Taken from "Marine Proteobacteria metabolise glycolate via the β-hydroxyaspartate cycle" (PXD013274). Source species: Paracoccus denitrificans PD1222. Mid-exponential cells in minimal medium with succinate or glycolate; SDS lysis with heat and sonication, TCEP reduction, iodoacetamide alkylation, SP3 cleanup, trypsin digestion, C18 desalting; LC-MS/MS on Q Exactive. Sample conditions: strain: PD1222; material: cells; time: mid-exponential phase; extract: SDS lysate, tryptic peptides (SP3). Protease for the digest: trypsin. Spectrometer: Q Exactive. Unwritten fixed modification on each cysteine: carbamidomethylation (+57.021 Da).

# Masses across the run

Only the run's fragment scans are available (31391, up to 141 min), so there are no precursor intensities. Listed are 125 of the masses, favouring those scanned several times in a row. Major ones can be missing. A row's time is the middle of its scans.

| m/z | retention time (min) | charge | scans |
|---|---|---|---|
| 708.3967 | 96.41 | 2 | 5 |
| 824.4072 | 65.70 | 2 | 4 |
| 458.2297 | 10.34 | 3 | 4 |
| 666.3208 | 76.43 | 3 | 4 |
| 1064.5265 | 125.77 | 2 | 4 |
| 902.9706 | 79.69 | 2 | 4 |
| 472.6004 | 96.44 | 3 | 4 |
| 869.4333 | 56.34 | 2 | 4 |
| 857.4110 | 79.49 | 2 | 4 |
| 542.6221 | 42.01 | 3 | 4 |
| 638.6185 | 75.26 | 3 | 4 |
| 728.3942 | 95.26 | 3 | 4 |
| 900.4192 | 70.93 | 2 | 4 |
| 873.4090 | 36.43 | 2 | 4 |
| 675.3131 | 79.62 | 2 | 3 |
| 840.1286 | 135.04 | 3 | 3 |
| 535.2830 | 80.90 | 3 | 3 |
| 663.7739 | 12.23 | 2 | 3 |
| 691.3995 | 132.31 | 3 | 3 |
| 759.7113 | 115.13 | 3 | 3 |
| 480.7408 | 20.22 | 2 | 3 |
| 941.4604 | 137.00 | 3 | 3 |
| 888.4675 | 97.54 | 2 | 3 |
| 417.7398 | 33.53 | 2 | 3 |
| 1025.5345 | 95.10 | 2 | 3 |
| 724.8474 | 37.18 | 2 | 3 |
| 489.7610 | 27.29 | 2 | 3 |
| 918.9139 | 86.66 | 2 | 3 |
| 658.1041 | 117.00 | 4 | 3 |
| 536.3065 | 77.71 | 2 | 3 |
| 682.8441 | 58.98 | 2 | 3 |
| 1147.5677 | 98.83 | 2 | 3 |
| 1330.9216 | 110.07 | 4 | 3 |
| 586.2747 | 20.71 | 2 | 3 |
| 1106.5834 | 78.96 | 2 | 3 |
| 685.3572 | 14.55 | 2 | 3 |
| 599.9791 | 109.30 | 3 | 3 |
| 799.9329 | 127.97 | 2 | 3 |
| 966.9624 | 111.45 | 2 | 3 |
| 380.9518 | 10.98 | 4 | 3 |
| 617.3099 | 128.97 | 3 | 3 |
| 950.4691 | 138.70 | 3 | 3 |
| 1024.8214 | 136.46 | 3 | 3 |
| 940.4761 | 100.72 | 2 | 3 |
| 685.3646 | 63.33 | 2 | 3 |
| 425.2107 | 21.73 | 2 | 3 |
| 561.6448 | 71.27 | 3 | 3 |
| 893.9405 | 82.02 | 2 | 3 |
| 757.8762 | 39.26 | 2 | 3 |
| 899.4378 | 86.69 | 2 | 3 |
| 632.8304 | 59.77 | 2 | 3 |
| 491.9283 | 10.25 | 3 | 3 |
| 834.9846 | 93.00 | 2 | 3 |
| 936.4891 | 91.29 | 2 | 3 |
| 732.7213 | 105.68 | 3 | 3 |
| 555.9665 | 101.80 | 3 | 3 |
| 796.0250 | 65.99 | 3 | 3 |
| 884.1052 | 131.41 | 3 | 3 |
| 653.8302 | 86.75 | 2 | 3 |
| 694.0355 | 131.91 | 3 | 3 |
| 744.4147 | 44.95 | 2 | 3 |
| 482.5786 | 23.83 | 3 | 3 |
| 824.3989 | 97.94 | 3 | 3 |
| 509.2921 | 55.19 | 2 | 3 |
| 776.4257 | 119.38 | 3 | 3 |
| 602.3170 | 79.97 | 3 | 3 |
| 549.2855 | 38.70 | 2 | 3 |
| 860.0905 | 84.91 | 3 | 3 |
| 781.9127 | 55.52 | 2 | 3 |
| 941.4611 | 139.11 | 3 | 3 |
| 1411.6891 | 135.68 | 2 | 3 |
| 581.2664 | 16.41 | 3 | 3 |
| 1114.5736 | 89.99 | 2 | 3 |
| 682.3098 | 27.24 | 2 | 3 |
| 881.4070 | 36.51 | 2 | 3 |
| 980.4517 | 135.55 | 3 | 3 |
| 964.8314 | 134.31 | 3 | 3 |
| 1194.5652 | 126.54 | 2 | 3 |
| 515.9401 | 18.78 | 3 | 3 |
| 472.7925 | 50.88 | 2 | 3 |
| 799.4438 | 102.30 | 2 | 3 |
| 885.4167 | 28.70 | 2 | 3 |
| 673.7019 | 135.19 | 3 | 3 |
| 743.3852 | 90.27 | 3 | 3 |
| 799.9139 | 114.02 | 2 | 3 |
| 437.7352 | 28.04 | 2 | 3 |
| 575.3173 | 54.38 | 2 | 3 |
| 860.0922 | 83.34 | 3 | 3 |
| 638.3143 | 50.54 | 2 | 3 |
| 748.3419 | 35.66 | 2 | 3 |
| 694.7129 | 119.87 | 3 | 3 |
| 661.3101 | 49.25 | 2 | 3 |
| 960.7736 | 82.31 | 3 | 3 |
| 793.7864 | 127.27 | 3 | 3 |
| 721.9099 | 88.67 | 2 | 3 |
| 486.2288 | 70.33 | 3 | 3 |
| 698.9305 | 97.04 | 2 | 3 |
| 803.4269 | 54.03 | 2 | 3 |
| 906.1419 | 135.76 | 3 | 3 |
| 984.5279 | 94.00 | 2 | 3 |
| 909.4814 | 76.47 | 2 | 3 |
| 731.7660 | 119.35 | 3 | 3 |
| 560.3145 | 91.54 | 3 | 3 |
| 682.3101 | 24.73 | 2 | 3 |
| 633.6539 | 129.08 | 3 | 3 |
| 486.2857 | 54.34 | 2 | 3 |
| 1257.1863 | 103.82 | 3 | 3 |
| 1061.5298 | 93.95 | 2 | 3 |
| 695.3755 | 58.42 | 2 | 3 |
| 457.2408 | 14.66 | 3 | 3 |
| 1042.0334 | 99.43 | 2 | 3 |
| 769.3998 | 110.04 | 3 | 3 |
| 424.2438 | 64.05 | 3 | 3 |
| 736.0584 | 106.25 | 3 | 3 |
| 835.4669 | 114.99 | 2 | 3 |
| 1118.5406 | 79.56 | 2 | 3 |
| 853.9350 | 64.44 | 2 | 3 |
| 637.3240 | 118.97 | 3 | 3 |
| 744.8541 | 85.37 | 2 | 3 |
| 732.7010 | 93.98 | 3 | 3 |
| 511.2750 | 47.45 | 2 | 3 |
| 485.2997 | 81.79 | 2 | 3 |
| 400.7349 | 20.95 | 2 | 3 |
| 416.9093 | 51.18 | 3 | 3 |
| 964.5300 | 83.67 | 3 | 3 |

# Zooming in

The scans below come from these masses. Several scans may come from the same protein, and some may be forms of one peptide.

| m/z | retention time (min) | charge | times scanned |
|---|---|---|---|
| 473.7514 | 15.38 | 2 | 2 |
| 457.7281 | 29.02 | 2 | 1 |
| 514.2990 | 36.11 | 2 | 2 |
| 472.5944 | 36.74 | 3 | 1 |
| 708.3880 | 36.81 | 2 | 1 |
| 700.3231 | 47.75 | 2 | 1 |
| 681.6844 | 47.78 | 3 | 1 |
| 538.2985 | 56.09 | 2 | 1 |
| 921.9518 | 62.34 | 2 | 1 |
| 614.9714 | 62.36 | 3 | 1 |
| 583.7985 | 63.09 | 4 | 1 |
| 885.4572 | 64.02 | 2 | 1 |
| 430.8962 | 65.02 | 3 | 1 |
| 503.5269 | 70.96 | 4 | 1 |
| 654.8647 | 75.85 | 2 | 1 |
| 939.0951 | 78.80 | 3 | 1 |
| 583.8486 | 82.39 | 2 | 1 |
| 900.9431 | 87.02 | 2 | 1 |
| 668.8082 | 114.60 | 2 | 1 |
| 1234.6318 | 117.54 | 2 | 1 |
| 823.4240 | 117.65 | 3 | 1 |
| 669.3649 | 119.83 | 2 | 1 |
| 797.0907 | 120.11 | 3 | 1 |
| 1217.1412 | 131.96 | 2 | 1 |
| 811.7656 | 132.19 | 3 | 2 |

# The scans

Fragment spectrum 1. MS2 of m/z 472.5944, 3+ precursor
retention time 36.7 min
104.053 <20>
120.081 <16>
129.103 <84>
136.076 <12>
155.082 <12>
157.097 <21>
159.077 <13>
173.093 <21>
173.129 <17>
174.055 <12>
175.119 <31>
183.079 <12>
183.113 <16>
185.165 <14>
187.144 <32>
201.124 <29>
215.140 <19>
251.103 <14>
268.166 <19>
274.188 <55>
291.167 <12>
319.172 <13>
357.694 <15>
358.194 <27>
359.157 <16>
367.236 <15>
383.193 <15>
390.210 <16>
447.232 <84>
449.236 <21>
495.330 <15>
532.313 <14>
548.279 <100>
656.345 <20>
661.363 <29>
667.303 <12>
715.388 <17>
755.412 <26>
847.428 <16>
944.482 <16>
Possible identities:
#1 MEKPGIVITGASGR [0.99]
Fragment annotation: 104.053 = immonium M; 175.119 = y1; 268.166 = internal-PGI; 319.172 = y3; 367.236 = internal-PGIV; 390.210 = y4; 447.232 = y5; 548.279 = y6; 656.345 = b6; 661.363 = y7; 755.412 = b7

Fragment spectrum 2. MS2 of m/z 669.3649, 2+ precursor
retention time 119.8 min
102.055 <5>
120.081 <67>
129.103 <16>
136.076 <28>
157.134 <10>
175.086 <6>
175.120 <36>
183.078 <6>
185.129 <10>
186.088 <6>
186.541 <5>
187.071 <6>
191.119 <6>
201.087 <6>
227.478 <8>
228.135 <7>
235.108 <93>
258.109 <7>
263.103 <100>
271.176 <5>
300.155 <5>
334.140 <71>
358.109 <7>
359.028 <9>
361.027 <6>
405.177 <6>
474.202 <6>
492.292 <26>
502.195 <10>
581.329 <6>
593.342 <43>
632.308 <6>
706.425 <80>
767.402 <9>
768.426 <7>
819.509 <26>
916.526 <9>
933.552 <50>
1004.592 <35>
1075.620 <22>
Possible identities:
#1 DFAANIITGFIR [0.99]
Fragment annotation: 120.081 = immonium F; 175.120 = y1; 186.088 = internal-AN; 228.135 = internal-NI; 235.108 = a2; 263.103 = b2; 271.176 = y2-NH3; 334.140 = b3; 405.177 = b4; 492.292 = y4; 502.195 = b5-NH3; 593.342 = y5; 632.308 = b6; 706.425 = y6; 819.509 = y7; 916.526 = y8-NH3; 933.552 = y8; 1004.592 = y9; 1075.620 = y10

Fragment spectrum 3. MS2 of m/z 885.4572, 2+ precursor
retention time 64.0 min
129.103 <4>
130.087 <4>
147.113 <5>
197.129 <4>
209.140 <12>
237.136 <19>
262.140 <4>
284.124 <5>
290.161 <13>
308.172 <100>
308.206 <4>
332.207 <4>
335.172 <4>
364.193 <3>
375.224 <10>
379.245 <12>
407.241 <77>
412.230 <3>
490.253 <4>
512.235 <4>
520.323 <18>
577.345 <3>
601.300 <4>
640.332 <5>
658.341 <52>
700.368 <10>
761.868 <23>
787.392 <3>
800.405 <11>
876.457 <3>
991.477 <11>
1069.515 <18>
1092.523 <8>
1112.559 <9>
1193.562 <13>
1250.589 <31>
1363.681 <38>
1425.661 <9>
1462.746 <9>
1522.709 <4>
Possible identities:
#1 AVHVIGTTGFEPADLDK [0.99]
Fragment annotation: 129.103 = y1-H2O; 130.087 = y1-NH3; 147.113 = y1; 209.140 = internal-VH-CO; 237.136 = internal-VH; 262.140 = y2; 284.124 = internal-PAD; 290.161 = b3-H2O; 308.172 = b3; 375.224 = y3; 379.245 = a4; 407.241 = b4; 490.253 = y4; 512.235 = internal-PADLD; 520.323 = b5; 577.345 = b6; 640.332 = y6-H2O; 658.341 = y6; 787.392 = y7; 800.405 = y15^2; 876.457 = precursor-H2O^2; 991.477 = y9; 1092.523 = y10; 1193.562 = y11; 1250.589 = y12; 1363.681 = y13; 1462.746 = y14

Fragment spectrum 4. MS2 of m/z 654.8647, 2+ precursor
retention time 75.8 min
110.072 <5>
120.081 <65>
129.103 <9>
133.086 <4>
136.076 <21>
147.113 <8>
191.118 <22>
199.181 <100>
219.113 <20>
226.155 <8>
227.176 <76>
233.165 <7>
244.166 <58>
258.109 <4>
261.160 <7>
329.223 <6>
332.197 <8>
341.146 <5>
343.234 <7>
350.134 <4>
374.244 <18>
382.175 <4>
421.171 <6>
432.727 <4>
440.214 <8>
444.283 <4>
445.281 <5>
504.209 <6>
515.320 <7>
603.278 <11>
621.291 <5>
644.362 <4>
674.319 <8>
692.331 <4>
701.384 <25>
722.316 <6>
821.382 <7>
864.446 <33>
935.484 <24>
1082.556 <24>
Possible identities:
#1 LLFAYGEATVPK [0.99]
Fragment annotation: 120.081 = immonium F; 129.103 = y1-H2O; 136.076 = immonium Y; 147.113 = y1; 191.118 = internal-FA-CO; 199.181 = a2; 219.113 = internal-FA; 226.155 = y2-H2O; 227.176 = b2; 233.165 = internal-LF-CO; 244.166 = y2; 258.109 = internal-GEA; 261.160 = internal-LF; 332.197 = internal-LFA; 343.234 = y3; 350.134 = internal-YGE; 374.244 = b3; 382.175 = internal-FAY; 421.171 = internal-AYGE; 432.727 = y8^2; 444.283 = y4; 445.281 = b4; 515.320 = y5; 644.362 = y6; 701.384 = y7; 864.446 = y8; 935.484 = y9; 1082.556 = y10

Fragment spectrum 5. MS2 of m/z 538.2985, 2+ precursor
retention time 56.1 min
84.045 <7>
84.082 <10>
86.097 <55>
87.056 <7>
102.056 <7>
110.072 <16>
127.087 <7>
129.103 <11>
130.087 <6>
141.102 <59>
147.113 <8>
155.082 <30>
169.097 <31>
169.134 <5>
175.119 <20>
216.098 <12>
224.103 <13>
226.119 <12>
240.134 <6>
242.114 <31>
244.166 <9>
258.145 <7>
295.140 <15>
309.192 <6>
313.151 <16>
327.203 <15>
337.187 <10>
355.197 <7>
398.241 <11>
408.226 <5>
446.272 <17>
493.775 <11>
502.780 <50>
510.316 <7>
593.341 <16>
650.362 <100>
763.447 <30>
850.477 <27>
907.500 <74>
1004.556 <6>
Possible identities:
#1 APGSIGFSAIR [0.99]
Fragment annotation: 86.097 = immonium L/I; 127.087 = internal-PG-CO; 141.102 = a2; 155.082 = internal-PG; 169.097 = b2; 175.119 = y1; 224.103 = internal-PGS-H2O; 226.119 = b3; 240.134 = internal-GSI-H2O; 242.114 = internal-PGS; 258.145 = internal-GSI; 295.140 = b4-H2O; 313.151 = b4; 355.197 = internal-PGSI; 408.226 = b5-H2O; 446.272 = y4; 493.775 = y10-H2O^2; 502.780 = y10^2; 593.341 = y5; 650.362 = y6; 763.447 = y7; 850.477 = y8; 907.500 = y9; 1004.556 = y10

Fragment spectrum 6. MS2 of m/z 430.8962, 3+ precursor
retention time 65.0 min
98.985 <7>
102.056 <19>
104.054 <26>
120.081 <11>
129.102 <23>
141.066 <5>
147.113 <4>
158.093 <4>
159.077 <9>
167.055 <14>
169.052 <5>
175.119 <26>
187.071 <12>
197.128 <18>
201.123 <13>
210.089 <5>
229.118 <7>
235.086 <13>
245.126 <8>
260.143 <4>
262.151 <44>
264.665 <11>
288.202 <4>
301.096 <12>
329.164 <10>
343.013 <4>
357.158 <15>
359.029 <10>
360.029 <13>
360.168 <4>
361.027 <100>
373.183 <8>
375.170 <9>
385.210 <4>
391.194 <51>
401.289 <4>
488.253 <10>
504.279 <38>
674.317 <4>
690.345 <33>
Possible identities:
#1 MKDILGELESR [0.99]
Fragment annotation: 102.056 = immonium E; 104.054 = immonium M; 158.093 = y1-NH3; 159.077 = internal-GE-CO; 175.119 = y1; 187.071 = internal-GE; 201.123 = internal-DI-CO; 229.118 = internal-DI; 245.126 = y2-NH3; 260.143 = b2; 262.151 = y2; 357.158 = b3-H2O; 373.183 = y3-H2O; 375.170 = b3; 391.194 = y3; 488.253 = b4; 504.279 = y4; 690.345 = y6

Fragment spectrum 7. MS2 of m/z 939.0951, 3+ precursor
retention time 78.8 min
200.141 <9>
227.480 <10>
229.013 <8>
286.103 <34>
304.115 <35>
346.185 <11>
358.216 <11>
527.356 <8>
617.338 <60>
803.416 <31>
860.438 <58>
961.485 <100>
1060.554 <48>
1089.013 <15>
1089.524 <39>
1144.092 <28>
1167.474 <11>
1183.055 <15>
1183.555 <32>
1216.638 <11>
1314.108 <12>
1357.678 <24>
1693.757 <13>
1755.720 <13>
Possible identities:
#1 STDFGMQEDRPYGDGVVTGWGTINGR [0.90]
Fragment annotation: 286.103 = b3-H2O; 304.115 = b3; 346.185 = y3; 617.338 = y6; 803.416 = y7; 860.438 = y8; 961.485 = y9; 1060.554 = y10; 1089.013 = y20^2; 1167.474 = b10; 1183.055 = y22^2; 1183.555 = y22^2 13C; 1216.638 = y12; 1314.108 = y24^2; 1755.720 = b16

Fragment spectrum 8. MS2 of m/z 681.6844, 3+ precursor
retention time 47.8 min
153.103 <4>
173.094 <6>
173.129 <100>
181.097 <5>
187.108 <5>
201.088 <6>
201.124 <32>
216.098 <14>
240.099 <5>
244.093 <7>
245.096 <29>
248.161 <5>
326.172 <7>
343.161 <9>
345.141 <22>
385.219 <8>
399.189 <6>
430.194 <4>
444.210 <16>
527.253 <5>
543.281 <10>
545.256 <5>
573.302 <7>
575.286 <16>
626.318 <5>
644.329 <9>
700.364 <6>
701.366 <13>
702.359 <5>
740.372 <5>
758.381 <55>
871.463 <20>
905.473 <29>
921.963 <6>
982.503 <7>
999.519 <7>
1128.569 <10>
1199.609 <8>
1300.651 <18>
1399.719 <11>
Possible identities:
#1 TVTNEVVTAEQLGGASTHTK [0.99]
Fragment annotation: 173.094 = internal-TA; 173.129 = a2; 201.088 = internal-AE; 201.124 = b2; 216.098 = internal-TN; 244.093 = internal-NE; 248.161 = y2; 343.161 = internal-NEV; 345.141 = internal-TNE; 385.219 = y3; 399.189 = b4-NH3; 430.194 = internal-TAEQ; 444.210 = internal-VTNE; 527.253 = b5-H2O; 545.256 = b5; 573.302 = y5; 626.318 = b6-H2O; 644.329 = b6; 700.364 = y14^2; 701.366 = y7; 740.372 = y8-H2O; 758.381 = y8; 871.463 = y9; 921.963 = y18^2; 982.503 = y10-NH3; 999.519 = y10; 1128.569 = y11; 1199.609 = y12; 1300.651 = y13; 1399.719 = b14

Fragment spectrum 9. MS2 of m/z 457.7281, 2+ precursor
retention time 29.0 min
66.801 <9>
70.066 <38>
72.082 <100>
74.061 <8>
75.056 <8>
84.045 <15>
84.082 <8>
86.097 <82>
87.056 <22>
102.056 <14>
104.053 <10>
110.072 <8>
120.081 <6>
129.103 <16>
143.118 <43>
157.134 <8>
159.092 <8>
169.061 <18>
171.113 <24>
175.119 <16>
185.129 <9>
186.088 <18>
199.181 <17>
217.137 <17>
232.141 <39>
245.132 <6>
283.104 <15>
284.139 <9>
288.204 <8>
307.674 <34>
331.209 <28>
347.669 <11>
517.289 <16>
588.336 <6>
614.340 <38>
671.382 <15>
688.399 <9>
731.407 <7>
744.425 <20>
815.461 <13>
Possible identities:
#1 EGNPWVGR [0.99]
Fragment annotation: 70.066 = immonium P; 72.082 = immonium V; 84.045 = immonium E-H2O; 87.056 = immonium N; 102.056 = a1; 159.092 = immonium W; 169.061 = b2-H2O; 175.119 = y1; 232.141 = y2; 283.104 = b3-H2O; 284.139 = internal-PW; 307.674 = y5^2; 331.209 = y3; 517.289 = y4; 614.340 = y5

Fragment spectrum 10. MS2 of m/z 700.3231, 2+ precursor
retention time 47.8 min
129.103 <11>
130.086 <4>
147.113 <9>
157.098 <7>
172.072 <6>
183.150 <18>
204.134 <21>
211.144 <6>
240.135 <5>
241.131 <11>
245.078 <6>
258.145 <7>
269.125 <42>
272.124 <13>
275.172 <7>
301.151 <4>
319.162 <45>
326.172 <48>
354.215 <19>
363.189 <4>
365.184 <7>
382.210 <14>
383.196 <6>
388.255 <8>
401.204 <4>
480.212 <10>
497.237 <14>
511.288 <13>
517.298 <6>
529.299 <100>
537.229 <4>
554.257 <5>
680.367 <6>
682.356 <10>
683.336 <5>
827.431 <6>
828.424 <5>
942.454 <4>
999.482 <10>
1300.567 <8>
Possible identities:
#1 VGDEGDFYEIQK [0.99]
Fragment annotation: 129.103 = a2; 130.086 = y1-NH3; 147.113 = y1; 157.098 = b2; 258.145 = y2-NH3; 272.124 = b3; 275.172 = y2; 388.255 = y3; 517.298 = y4; 680.367 = y5; 827.431 = y6; 942.454 = y7; 999.482 = y8; 1300.567 = y11

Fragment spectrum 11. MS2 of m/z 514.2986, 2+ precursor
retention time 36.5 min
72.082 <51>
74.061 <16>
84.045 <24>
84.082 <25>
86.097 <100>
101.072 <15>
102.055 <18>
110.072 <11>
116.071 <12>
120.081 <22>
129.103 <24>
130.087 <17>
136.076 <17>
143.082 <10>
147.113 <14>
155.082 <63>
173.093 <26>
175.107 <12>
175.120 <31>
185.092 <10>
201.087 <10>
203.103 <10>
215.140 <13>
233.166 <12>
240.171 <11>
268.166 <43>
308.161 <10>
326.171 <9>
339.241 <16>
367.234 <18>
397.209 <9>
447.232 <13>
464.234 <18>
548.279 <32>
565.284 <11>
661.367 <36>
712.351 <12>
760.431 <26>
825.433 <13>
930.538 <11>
Relative to scan 1, the neutral mass is about 388.18 Da lighter. Shared peaks include that scan's y1, y5, y6 and y7. Shifted by that mass: that scan's b6 to 268.166 (b3 here), b7 to 367.234 (b4 here).
Possible identities:
#1 PGIVITGASGR [0.99]
Fragment annotation: 72.082 = immonium V; 74.061 = immonium T; 86.097 = immonium L/I; 155.082 = b2; 175.120 = y1; 215.140 = internal-IT; 240.171 = a3; 268.166 = b3; 339.241 = a4; 367.234 = b4; 447.232 = y5; 548.279 = y6; 661.367 = y7; 760.431 = y8; 930.538 = y10

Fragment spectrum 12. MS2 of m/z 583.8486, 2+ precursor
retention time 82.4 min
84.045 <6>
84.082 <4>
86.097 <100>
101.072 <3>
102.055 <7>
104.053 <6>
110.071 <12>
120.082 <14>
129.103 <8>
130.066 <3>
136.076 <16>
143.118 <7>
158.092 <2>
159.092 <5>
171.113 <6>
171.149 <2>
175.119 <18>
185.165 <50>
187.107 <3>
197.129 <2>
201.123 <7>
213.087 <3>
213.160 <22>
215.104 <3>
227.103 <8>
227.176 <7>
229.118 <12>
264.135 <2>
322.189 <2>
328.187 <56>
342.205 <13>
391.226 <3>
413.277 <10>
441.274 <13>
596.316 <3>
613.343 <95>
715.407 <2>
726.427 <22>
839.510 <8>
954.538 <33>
Possible identities:
#1 LVDLLPLNNR [0.99]
Fragment annotation: 86.097 = immonium L/I; 158.092 = y1-NH3; 175.119 = y1; 185.165 = a2; 187.107 = internal-VD-CO; 201.123 = internal-DL-CO; 213.160 = b2; 215.104 = internal-VD; 227.176 = internal-LL; 229.118 = internal-DL; 328.187 = b3; 342.205 = internal-DLL; 413.277 = a4; 441.274 = b4; 596.316 = y5-NH3; 613.343 = y5; 726.427 = y6; 839.510 = y7; 954.538 = y8

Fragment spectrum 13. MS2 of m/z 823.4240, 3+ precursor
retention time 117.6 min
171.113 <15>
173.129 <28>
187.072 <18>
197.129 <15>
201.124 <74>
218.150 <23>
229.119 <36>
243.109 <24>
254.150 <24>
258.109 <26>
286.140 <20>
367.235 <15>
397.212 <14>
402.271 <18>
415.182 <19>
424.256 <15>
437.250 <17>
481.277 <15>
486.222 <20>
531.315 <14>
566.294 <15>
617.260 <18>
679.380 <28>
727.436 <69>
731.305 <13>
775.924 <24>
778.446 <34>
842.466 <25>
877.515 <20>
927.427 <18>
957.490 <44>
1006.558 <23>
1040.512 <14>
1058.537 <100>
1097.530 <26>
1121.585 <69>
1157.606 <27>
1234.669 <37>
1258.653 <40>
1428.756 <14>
Possible identities:
#1 DLGEAMGGPVLGITVTDDPVEAIAK [0.99]
Fragment annotation: 187.072 = internal-GE; 197.129 = internal-PV; 201.124 = a2; 218.150 = y2; 229.119 = b2; 254.150 = internal-GPV; 258.109 = internal-GEA; 286.140 = b3; 367.235 = internal-GPVL; 402.271 = y4; 415.182 = b4; 486.222 = b5; 531.315 = y5; 617.260 = b6; 727.436 = y7; 731.305 = b8; 842.466 = y8; 927.427 = b10; 957.490 = y9; 1040.512 = b11; 1058.537 = y10; 1097.530 = b12; 1157.606 = y11; 1258.653 = y12; 1428.756 = y14
Probably mixed in: GLNQLDEVVLEYVR (2+, m/z 823.94): 171.113 = b2; 437.250 = y3; 566.294 = y4; 679.380 = y5; 778.446 = y6; 877.515 = y7; 1006.558 = y8; 1121.585 = y9; 1234.669 = y10

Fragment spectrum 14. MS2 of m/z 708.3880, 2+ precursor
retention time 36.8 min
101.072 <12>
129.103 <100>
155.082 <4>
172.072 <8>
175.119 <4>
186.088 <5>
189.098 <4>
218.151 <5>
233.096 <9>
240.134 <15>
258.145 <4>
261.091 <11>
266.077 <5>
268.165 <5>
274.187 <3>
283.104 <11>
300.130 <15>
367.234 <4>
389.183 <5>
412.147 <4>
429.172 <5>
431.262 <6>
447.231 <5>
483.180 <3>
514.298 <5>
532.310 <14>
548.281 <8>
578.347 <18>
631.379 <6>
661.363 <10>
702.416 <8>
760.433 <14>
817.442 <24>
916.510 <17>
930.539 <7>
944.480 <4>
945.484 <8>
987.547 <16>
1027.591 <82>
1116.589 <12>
Same neutral mass as scan 1, in a different charge state and at about the same time. Recurring here: scan 1's y1, y5, y6 and y7.
Possible identities:
#1 MEKPGIVITGASGR [0.99]
Fragment annotation: 175.119 = y1; 233.096 = a2; 261.091 = b2; 268.165 = internal-PGI; 367.234 = internal-PGIV; 389.183 = b3; 447.231 = y5; 514.298 = y11^2; 548.281 = y6; 578.347 = y12^2; 661.363 = y7; 760.433 = y8; 930.539 = y10; 1027.591 = y11
Probably mixed in: NGQEAVDAVTGGVAK (2+, m/z 708.36): 172.072 = b2; 218.151 = y2; 300.130 = b3; 429.172 = b4; 431.262 = y5; 532.310 = y6; 631.379 = y7; 702.416 = y8; 817.442 = y9; 916.510 = y10; 987.547 = y11; 1116.589 = y12

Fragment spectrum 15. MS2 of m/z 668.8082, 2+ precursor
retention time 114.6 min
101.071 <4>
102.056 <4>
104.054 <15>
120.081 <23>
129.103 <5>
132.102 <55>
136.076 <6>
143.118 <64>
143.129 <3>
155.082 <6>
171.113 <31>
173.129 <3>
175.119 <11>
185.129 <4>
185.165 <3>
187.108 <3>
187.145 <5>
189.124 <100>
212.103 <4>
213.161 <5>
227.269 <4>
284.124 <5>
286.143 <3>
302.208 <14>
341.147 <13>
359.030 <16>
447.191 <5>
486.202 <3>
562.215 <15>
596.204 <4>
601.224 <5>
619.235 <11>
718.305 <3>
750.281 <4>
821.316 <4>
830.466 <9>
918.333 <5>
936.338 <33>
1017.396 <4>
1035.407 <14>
Possible identities:
#1 GPGEYDMADVLGL [0.99]
Fragment annotation: 102.056 = immonium E; 104.054 = immonium M; 132.102 = y1; 136.076 = immonium Y; 155.082 = b2; 171.113 = y2-H2O; 185.165 = internal-VL-CO; 189.124 = y2; 212.103 = b3; 213.161 = internal-VL; 284.124 = internal-PGE; 302.208 = y3; 341.147 = b4; 447.191 = internal-PGEY; 486.202 = b5-H2O; 562.215 = internal-PGEYD; 601.224 = b6-H2O; 619.235 = b6; 750.281 = b7; 821.316 = b8; 918.333 = b9-H2O; 936.338 = b9; 1017.396 = b10-H2O; 1035.407 = b10

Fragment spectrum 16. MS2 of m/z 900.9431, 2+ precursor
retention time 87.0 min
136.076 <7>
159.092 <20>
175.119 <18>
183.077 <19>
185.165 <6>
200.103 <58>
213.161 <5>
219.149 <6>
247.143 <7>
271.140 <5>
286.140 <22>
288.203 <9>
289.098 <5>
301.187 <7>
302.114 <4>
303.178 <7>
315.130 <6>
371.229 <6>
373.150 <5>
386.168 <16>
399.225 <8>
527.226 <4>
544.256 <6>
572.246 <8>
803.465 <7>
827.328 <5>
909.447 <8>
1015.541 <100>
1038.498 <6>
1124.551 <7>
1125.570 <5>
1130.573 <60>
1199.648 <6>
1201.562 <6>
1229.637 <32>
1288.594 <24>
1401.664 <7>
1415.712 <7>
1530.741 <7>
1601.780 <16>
Possible identities:
#1 AQADWVDPDTTIAELR [0.99]
Fragment annotation: 159.092 = immonium W; 175.119 = y1; 183.077 = b2-NH3; 200.103 = b2; 271.140 = b3; 288.203 = y2; 302.114 = internal-DW; 315.130 = internal-QAD; 373.150 = internal-ADW; 386.168 = b4; 572.246 = b5; 803.465 = y7; 1015.541 = y9; 1130.573 = y10; 1229.637 = y11; 1415.712 = y12; 1530.741 = y13; 1601.780 = y14

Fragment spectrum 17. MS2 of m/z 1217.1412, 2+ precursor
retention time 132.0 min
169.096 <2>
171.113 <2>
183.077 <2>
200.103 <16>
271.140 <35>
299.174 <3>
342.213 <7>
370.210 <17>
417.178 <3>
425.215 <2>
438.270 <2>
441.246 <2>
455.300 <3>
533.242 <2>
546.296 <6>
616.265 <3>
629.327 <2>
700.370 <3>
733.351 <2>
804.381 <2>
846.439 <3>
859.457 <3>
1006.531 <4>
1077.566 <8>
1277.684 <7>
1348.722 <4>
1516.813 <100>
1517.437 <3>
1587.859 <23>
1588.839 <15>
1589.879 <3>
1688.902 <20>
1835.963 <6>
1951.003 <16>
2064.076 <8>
Possible identities:
#1 AQAVIDFTAPAATVAFAELTAQAR [0.99]
Fragment annotation: 169.096 = internal-AP; 171.113 = internal-AV; 183.077 = b2-NH3; 200.103 = b2; 271.140 = b3; 299.174 = internal-QAV; 342.213 = a4; 370.210 = b4; 546.296 = y5; 846.439 = b8; 859.457 = y8; 1006.531 = y9; 1077.566 = y10; 1277.684 = y12; 1348.722 = y13; 1516.813 = y15; 1587.859 = y16; 1688.902 = y17; 1835.963 = y18; 1951.003 = y19; 2064.076 = y20

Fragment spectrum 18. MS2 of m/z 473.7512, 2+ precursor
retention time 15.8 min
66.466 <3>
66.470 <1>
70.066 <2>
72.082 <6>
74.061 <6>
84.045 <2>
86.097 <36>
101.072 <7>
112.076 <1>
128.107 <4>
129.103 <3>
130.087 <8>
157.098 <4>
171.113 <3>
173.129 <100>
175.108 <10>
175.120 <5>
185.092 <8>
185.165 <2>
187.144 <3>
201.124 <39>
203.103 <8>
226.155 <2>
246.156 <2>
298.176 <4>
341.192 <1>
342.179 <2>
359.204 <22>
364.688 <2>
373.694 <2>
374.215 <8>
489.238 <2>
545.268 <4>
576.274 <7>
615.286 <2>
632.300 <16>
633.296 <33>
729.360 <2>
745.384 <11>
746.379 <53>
Possible identities:
#1 TVLGSDQAR [0.99]
Fragment annotation: 72.082 = immonium V; 74.061 = a1; 84.045 = immonium Q-NH3; 86.097 = immonium L/I; 101.072 = immonium Q; 171.113 = internal-LG; 173.129 = a2; 175.120 = y1; 201.124 = b2; 246.156 = y2; 364.688 = y7-H2O^2; 373.694 = y7^2; 374.215 = y3; 489.238 = y4; 576.274 = y5; 615.286 = y6-H2O; 633.296 = y6; 729.360 = y7-NH3; 746.379 = y7
Probably mixed in: TTLSADPSR (2+, m/z 474.24): 203.103 = b2; 359.204 = y3; 545.268 = y5; 632.300 = y6; 745.384 = y7

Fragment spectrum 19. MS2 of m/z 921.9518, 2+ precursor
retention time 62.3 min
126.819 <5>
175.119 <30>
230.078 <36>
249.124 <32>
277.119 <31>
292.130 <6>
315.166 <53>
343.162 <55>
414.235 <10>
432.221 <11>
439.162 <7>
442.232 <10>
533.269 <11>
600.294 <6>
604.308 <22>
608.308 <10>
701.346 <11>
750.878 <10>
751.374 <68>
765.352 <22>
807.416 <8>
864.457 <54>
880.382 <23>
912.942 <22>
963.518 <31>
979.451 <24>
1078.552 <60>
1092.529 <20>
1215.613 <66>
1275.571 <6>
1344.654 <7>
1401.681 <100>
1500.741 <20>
Possible identities:
#1 GGDIVGEHDVIFATAGER [0.99]
Fragment annotation: 175.119 = y1; 230.078 = b3; 315.166 = a4; 343.162 = b4; 414.235 = a5; 432.221 = y4; 442.232 = b5; 533.269 = y5; 604.308 = y6; 608.308 = y11^2; 701.346 = y13^2; 750.878 = y14^2; 751.374 = y7; 765.352 = b8; 807.416 = y15^2; 864.457 = y8; 880.382 = b9; 912.942 = precursor-H2O^2; 963.518 = y9; 979.451 = b10; 1078.552 = y10; 1092.529 = b11; 1215.613 = y11; 1344.654 = y12; 1401.681 = y13; 1500.741 = y14

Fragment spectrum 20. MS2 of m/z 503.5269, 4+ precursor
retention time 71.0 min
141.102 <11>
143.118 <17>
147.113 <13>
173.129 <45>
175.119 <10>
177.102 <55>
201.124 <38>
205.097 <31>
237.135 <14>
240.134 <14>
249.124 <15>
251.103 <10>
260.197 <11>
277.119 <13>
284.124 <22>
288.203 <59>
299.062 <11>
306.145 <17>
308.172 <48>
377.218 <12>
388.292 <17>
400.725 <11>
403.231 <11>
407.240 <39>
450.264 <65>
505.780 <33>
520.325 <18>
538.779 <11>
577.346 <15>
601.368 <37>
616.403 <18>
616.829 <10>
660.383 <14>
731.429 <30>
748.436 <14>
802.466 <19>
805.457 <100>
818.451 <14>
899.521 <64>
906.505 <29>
Compared with scan 3, the neutral mass is about 241.18 Da heavier. The peaks in common include that scan's b3, b4, b5, b6 and y1. Moved by the same mass: scan 3's y3 to 616.403 (y5 here), y4 to 731.429 (y6 here), y6 to 899.521 (y8 here).
Possible identities:
#1 AVHVIGTTGFEPADLDKLK [0.99]
Fragment annotation: 143.118 = a2; 147.113 = y1; 177.102 = internal-GF-CO; 205.097 = internal-GF; 237.135 = internal-VH; 249.124 = internal-FE-CO; 260.197 = y2; 277.119 = internal-FE; 284.124 = internal-PAD; 306.145 = internal-TGF; 308.172 = b3; 388.292 = y3; 407.240 = b4; 450.264 = y8^2; 505.780 = y9-H2O^2; 520.325 = b5; 577.346 = b6; 616.403 = y5; 616.829 = y11^2; 660.383 = b7-H2O; 731.429 = y6; 802.466 = y7; 818.451 = b9-H2O; 899.521 = y8

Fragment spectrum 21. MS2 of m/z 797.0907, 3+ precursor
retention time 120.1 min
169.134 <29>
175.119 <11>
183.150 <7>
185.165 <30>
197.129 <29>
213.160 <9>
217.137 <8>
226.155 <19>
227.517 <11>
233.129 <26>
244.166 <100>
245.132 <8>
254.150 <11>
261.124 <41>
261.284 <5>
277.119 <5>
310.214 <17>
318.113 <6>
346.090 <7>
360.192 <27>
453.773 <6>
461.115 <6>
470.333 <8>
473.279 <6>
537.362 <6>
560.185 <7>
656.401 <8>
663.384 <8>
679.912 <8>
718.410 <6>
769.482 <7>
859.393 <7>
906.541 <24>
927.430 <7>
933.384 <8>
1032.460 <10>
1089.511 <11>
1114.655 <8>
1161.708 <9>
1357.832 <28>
Possible identities:
#1 YPVIDDDDVPVGVVHLADILPK [0.99]
Fragment annotation: 169.134 = internal-PV-CO; 185.165 = internal-VI-CO; 197.129 = internal-PV; 213.160 = internal-VI; 226.155 = y2-H2O; 233.129 = a2; 244.166 = y2; 254.150 = internal-PVG; 261.124 = b2; 310.214 = internal-PVI; 346.090 = internal-DDD; 360.192 = b3; 453.773 = y8^2; 461.115 = internal-DDDD; 470.333 = y4; 473.279 = b4; 656.401 = y6; 769.482 = y7; 906.541 = y8; 933.384 = b8; 1032.460 = b9; 1161.708 = y11; 1357.832 = y13

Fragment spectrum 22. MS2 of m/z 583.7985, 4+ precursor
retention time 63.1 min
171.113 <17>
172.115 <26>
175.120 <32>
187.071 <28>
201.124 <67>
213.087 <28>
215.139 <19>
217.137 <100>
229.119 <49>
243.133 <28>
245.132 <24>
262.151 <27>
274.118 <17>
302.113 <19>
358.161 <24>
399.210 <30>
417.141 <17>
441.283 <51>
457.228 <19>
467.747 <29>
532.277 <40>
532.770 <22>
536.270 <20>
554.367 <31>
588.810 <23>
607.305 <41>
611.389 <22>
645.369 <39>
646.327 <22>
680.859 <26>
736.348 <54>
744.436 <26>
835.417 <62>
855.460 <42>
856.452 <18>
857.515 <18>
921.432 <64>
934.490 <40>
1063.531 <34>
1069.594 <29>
Possible identities:
#1 KVAAALGEDWDIEVVEAHHSR [0.99]
Fragment annotation: 171.113 = internal-VA; 175.120 = y1; 187.071 = internal-GE; 201.124 = internal-DI-CO; 215.139 = internal-IE-CO; 229.119 = internal-DI; 243.133 = internal-IE; 262.151 = y2; 274.118 = internal-DW-CO; 302.113 = internal-DW; 358.161 = internal-DIE; 399.210 = y3; 417.141 = internal-DWD; 441.283 = b5; 457.228 = internal-DIEV; 467.747 = y8^2; 536.270 = y4; 554.367 = b6; 588.810 = y10^2; 607.305 = y5; 611.389 = b7; 646.327 = y11^2; 736.348 = y6; 835.417 = y7; 855.460 = b9; 934.490 = y8; 1063.531 = y9

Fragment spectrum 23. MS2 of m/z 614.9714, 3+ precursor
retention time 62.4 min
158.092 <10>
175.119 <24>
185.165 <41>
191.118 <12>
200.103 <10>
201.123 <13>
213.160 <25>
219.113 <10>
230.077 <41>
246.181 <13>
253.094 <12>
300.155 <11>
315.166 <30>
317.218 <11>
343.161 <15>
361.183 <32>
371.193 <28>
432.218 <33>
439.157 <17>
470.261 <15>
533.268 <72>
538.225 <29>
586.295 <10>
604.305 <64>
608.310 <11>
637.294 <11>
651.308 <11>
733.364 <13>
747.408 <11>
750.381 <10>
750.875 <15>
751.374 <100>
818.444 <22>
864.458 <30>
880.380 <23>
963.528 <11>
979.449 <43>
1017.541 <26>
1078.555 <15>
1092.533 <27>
The same neutral mass as scan 19, in a different charge state and at about the same time. The peaks in common include that scan's y5, y6, y7, y8, y9, y10, y11^2 and y14^2.
Possible identities:
#1 GGDIVGEHDVIFATAGER [0.99]
Fragment annotation: 158.092 = y1-NH3; 175.119 = y1; 185.165 = internal-IV-CO; 191.118 = internal-FA-CO; 213.160 = internal-IV; 219.113 = internal-FA; 230.077 = b3; 253.094 = internal-HD; 315.166 = a4; 343.161 = b4; 361.183 = y3; 432.218 = y4; 439.157 = internal-GEHD; 533.268 = y5; 586.295 = y6-H2O; 604.305 = y6; 608.310 = y11^2; 733.364 = y7-H2O; 750.875 = y14^2; 751.374 = y7; 864.458 = y8; 880.380 = b9; 963.528 = y9; 979.449 = b10; 1078.555 = y10; 1092.533 = b11

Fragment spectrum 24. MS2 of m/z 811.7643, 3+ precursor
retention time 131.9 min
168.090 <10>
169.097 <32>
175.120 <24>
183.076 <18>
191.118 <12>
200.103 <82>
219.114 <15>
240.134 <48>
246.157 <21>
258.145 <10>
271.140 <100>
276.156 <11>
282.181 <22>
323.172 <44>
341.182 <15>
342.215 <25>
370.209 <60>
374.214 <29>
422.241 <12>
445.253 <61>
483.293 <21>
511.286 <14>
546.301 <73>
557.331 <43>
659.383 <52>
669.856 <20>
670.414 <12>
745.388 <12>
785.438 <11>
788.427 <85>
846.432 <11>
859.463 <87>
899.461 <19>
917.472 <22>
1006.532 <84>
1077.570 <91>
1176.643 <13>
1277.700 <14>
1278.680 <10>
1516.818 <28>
Same neutral mass as scan 17, at another charge and at about the same time. Recurring here: that scan's b3, b4, b8, y5, y8, y9, y10 and y15.
Possible identities:
#1 AQAVIDFTAPAATVAFAELTAQAR [0.99]
Fragment annotation: 169.097 = internal-AP; 175.120 = y1; 183.076 = b2-NH3; 191.118 = internal-AF-CO; 200.103 = b2; 219.114 = internal-AF; 240.134 = internal-APA; 246.157 = y2; 271.140 = b3; 341.182 = internal-TAPA; 342.215 = a4; 370.209 = b4; 374.214 = y3; 445.253 = y4; 483.293 = b5; 511.286 = internal-PAATVA; 546.301 = y5; 659.383 = y6; 745.388 = b7; 788.427 = y7; 846.432 = b8; 859.463 = y8; 899.461 = b9-H2O; 917.472 = b9; 1006.532 = y9; 1077.570 = y10; 1176.643 = y11; 1516.818 = y15

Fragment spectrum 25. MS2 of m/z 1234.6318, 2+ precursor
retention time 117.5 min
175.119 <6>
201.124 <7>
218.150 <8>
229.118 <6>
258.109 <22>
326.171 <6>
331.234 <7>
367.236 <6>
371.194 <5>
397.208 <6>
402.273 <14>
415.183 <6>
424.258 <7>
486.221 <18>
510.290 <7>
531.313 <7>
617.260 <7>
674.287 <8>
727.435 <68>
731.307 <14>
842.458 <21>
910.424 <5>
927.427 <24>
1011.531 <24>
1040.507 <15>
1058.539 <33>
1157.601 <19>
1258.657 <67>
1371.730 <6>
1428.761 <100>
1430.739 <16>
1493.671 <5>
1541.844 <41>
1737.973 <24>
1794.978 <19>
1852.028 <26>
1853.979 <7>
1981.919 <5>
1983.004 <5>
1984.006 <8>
Same neutral mass as scan 13, in a different charge state and at about the same time. Shared peaks include that scan's y4, y5, y7, y8, y10, y11, y12 and y14.
Possible identities:
#1 DLGEAMGGPVLGITVTDDPVEAIAK [0.99]
Fragment annotation: 201.124 = a2; 218.150 = y2; 229.118 = b2; 258.109 = internal-GEA; 326.171 = internal-PVE; 331.234 = y3; 367.236 = internal-GPVL; 371.194 = internal-LGEA; 397.208 = internal-PVEA; 402.273 = y4; 415.183 = b4; 486.221 = b5; 510.290 = internal-PVEAI; 531.313 = y5; 617.260 = b6; 674.287 = b7; 727.435 = y7; 731.307 = b8; 842.458 = y8; 927.427 = b10; 1040.507 = b11; 1058.539 = y10; 1157.601 = y11; 1258.657 = y12; 1371.730 = y13; 1428.761 = y14; 1541.844 = y15; 1737.973 = y17; 1794.978 = y18; 1852.028 = y19

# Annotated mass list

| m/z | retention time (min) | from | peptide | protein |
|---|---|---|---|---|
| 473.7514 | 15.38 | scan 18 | TVLGSDQAR | dapB |
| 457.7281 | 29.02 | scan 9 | EGNPWVGR | dapB |
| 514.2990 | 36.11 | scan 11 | PGIVITGASGR | dapB |
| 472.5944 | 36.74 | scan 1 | MEKPGIVITGASGR | dapB |
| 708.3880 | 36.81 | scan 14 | MEKPGIVITGASGR | dapB |
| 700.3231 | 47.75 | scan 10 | VGDEGDFYEIQK | Propionyl-CoA carboxylase beta chain (A1B8B1) |
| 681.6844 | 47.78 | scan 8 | TVTNEVVTAEQLGGASTHTK | Propionyl-CoA carboxylase beta chain (A1B8B1) |
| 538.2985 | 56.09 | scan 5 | APGSIGFSAIR | dapB |
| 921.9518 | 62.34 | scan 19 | GGDIVGEHDVIFATAGER | dapB |
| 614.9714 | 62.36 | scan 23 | GGDIVGEHDVIFATAGER | dapB |
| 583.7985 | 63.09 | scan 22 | KVAAALGEDWDIEVVEAHHSR | dapB |
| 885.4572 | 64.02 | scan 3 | AVHVIGTTGFEPADLDK | dapB |
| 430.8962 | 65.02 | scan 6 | MKDILGELESR | Propionyl-CoA carboxylase beta chain (A1B8B1) |
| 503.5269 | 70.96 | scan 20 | AVHVIGTTGFEPADLDKLK | dapB |
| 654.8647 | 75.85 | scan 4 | LLFAYGEATVPK | Propionyl-CoA carboxylase beta chain (A1B8B1) |
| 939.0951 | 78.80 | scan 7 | STDFGMQEDRPYGDGVVTGWGTINGR | Propionyl-CoA carboxylase beta chain (A1B8B1) |
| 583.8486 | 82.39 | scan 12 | LVDLLPLNNR | Propionyl-CoA carboxylase beta chain (A1B8B1) |
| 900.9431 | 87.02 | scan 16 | AQADWVDPDTTIAELR | HlyC/CorC family transporter (A1B6Q2) |
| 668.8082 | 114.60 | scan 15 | GPGEYDMADVLGL | dapB |
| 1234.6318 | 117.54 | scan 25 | DLGEAMGGPVLGITVTDDPVEAIAK | dapB |
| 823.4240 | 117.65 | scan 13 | DLGEAMGGPVLGITVTDDPVEAIAK | dapB |
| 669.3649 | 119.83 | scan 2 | DFAANIITGFIR | Propionyl-CoA carboxylase beta chain (A1B8B1) |
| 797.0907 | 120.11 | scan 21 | YPVIDDDDVPVGVVHLADILPK | HlyC/CorC family transporter (A1B6Q2) |
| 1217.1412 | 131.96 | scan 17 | AQAVIDFTAPAATVAFAELTAQAR | dapB |
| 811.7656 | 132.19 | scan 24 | AQAVIDFTAPAATVAFAELTAQAR | dapB |

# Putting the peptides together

- Scans 1, 3, 5, 9, 11, 13, 14, 15, 17, 18, 19, 20, 22, 23, 24 and 25: 12 peptides of 4-hydroxy-tetrahydrodipicolinate reductase (dapB, A1B5T8). These scans cover residues 1-14, 22-30, 38-113, 140-160, 200-228 and 256-268 of its 268 residues.
- Scans 2, 4, 6, 7, 8, 10 and 12: 7 peptides of Propionyl-CoA carboxylase beta chain (Pden_3688, A1B8B1). These scans cover residues 1-11, 59-84, 200-219, 241-250, 290-313 and 382-393 of its 510 residues.
- Scans 16 and 21: 2 peptides of HlyC/CorC family transporter (Pden_3115, A1B6Q2). These scans cover residues 230-245 and 255-276 of its 456 residues.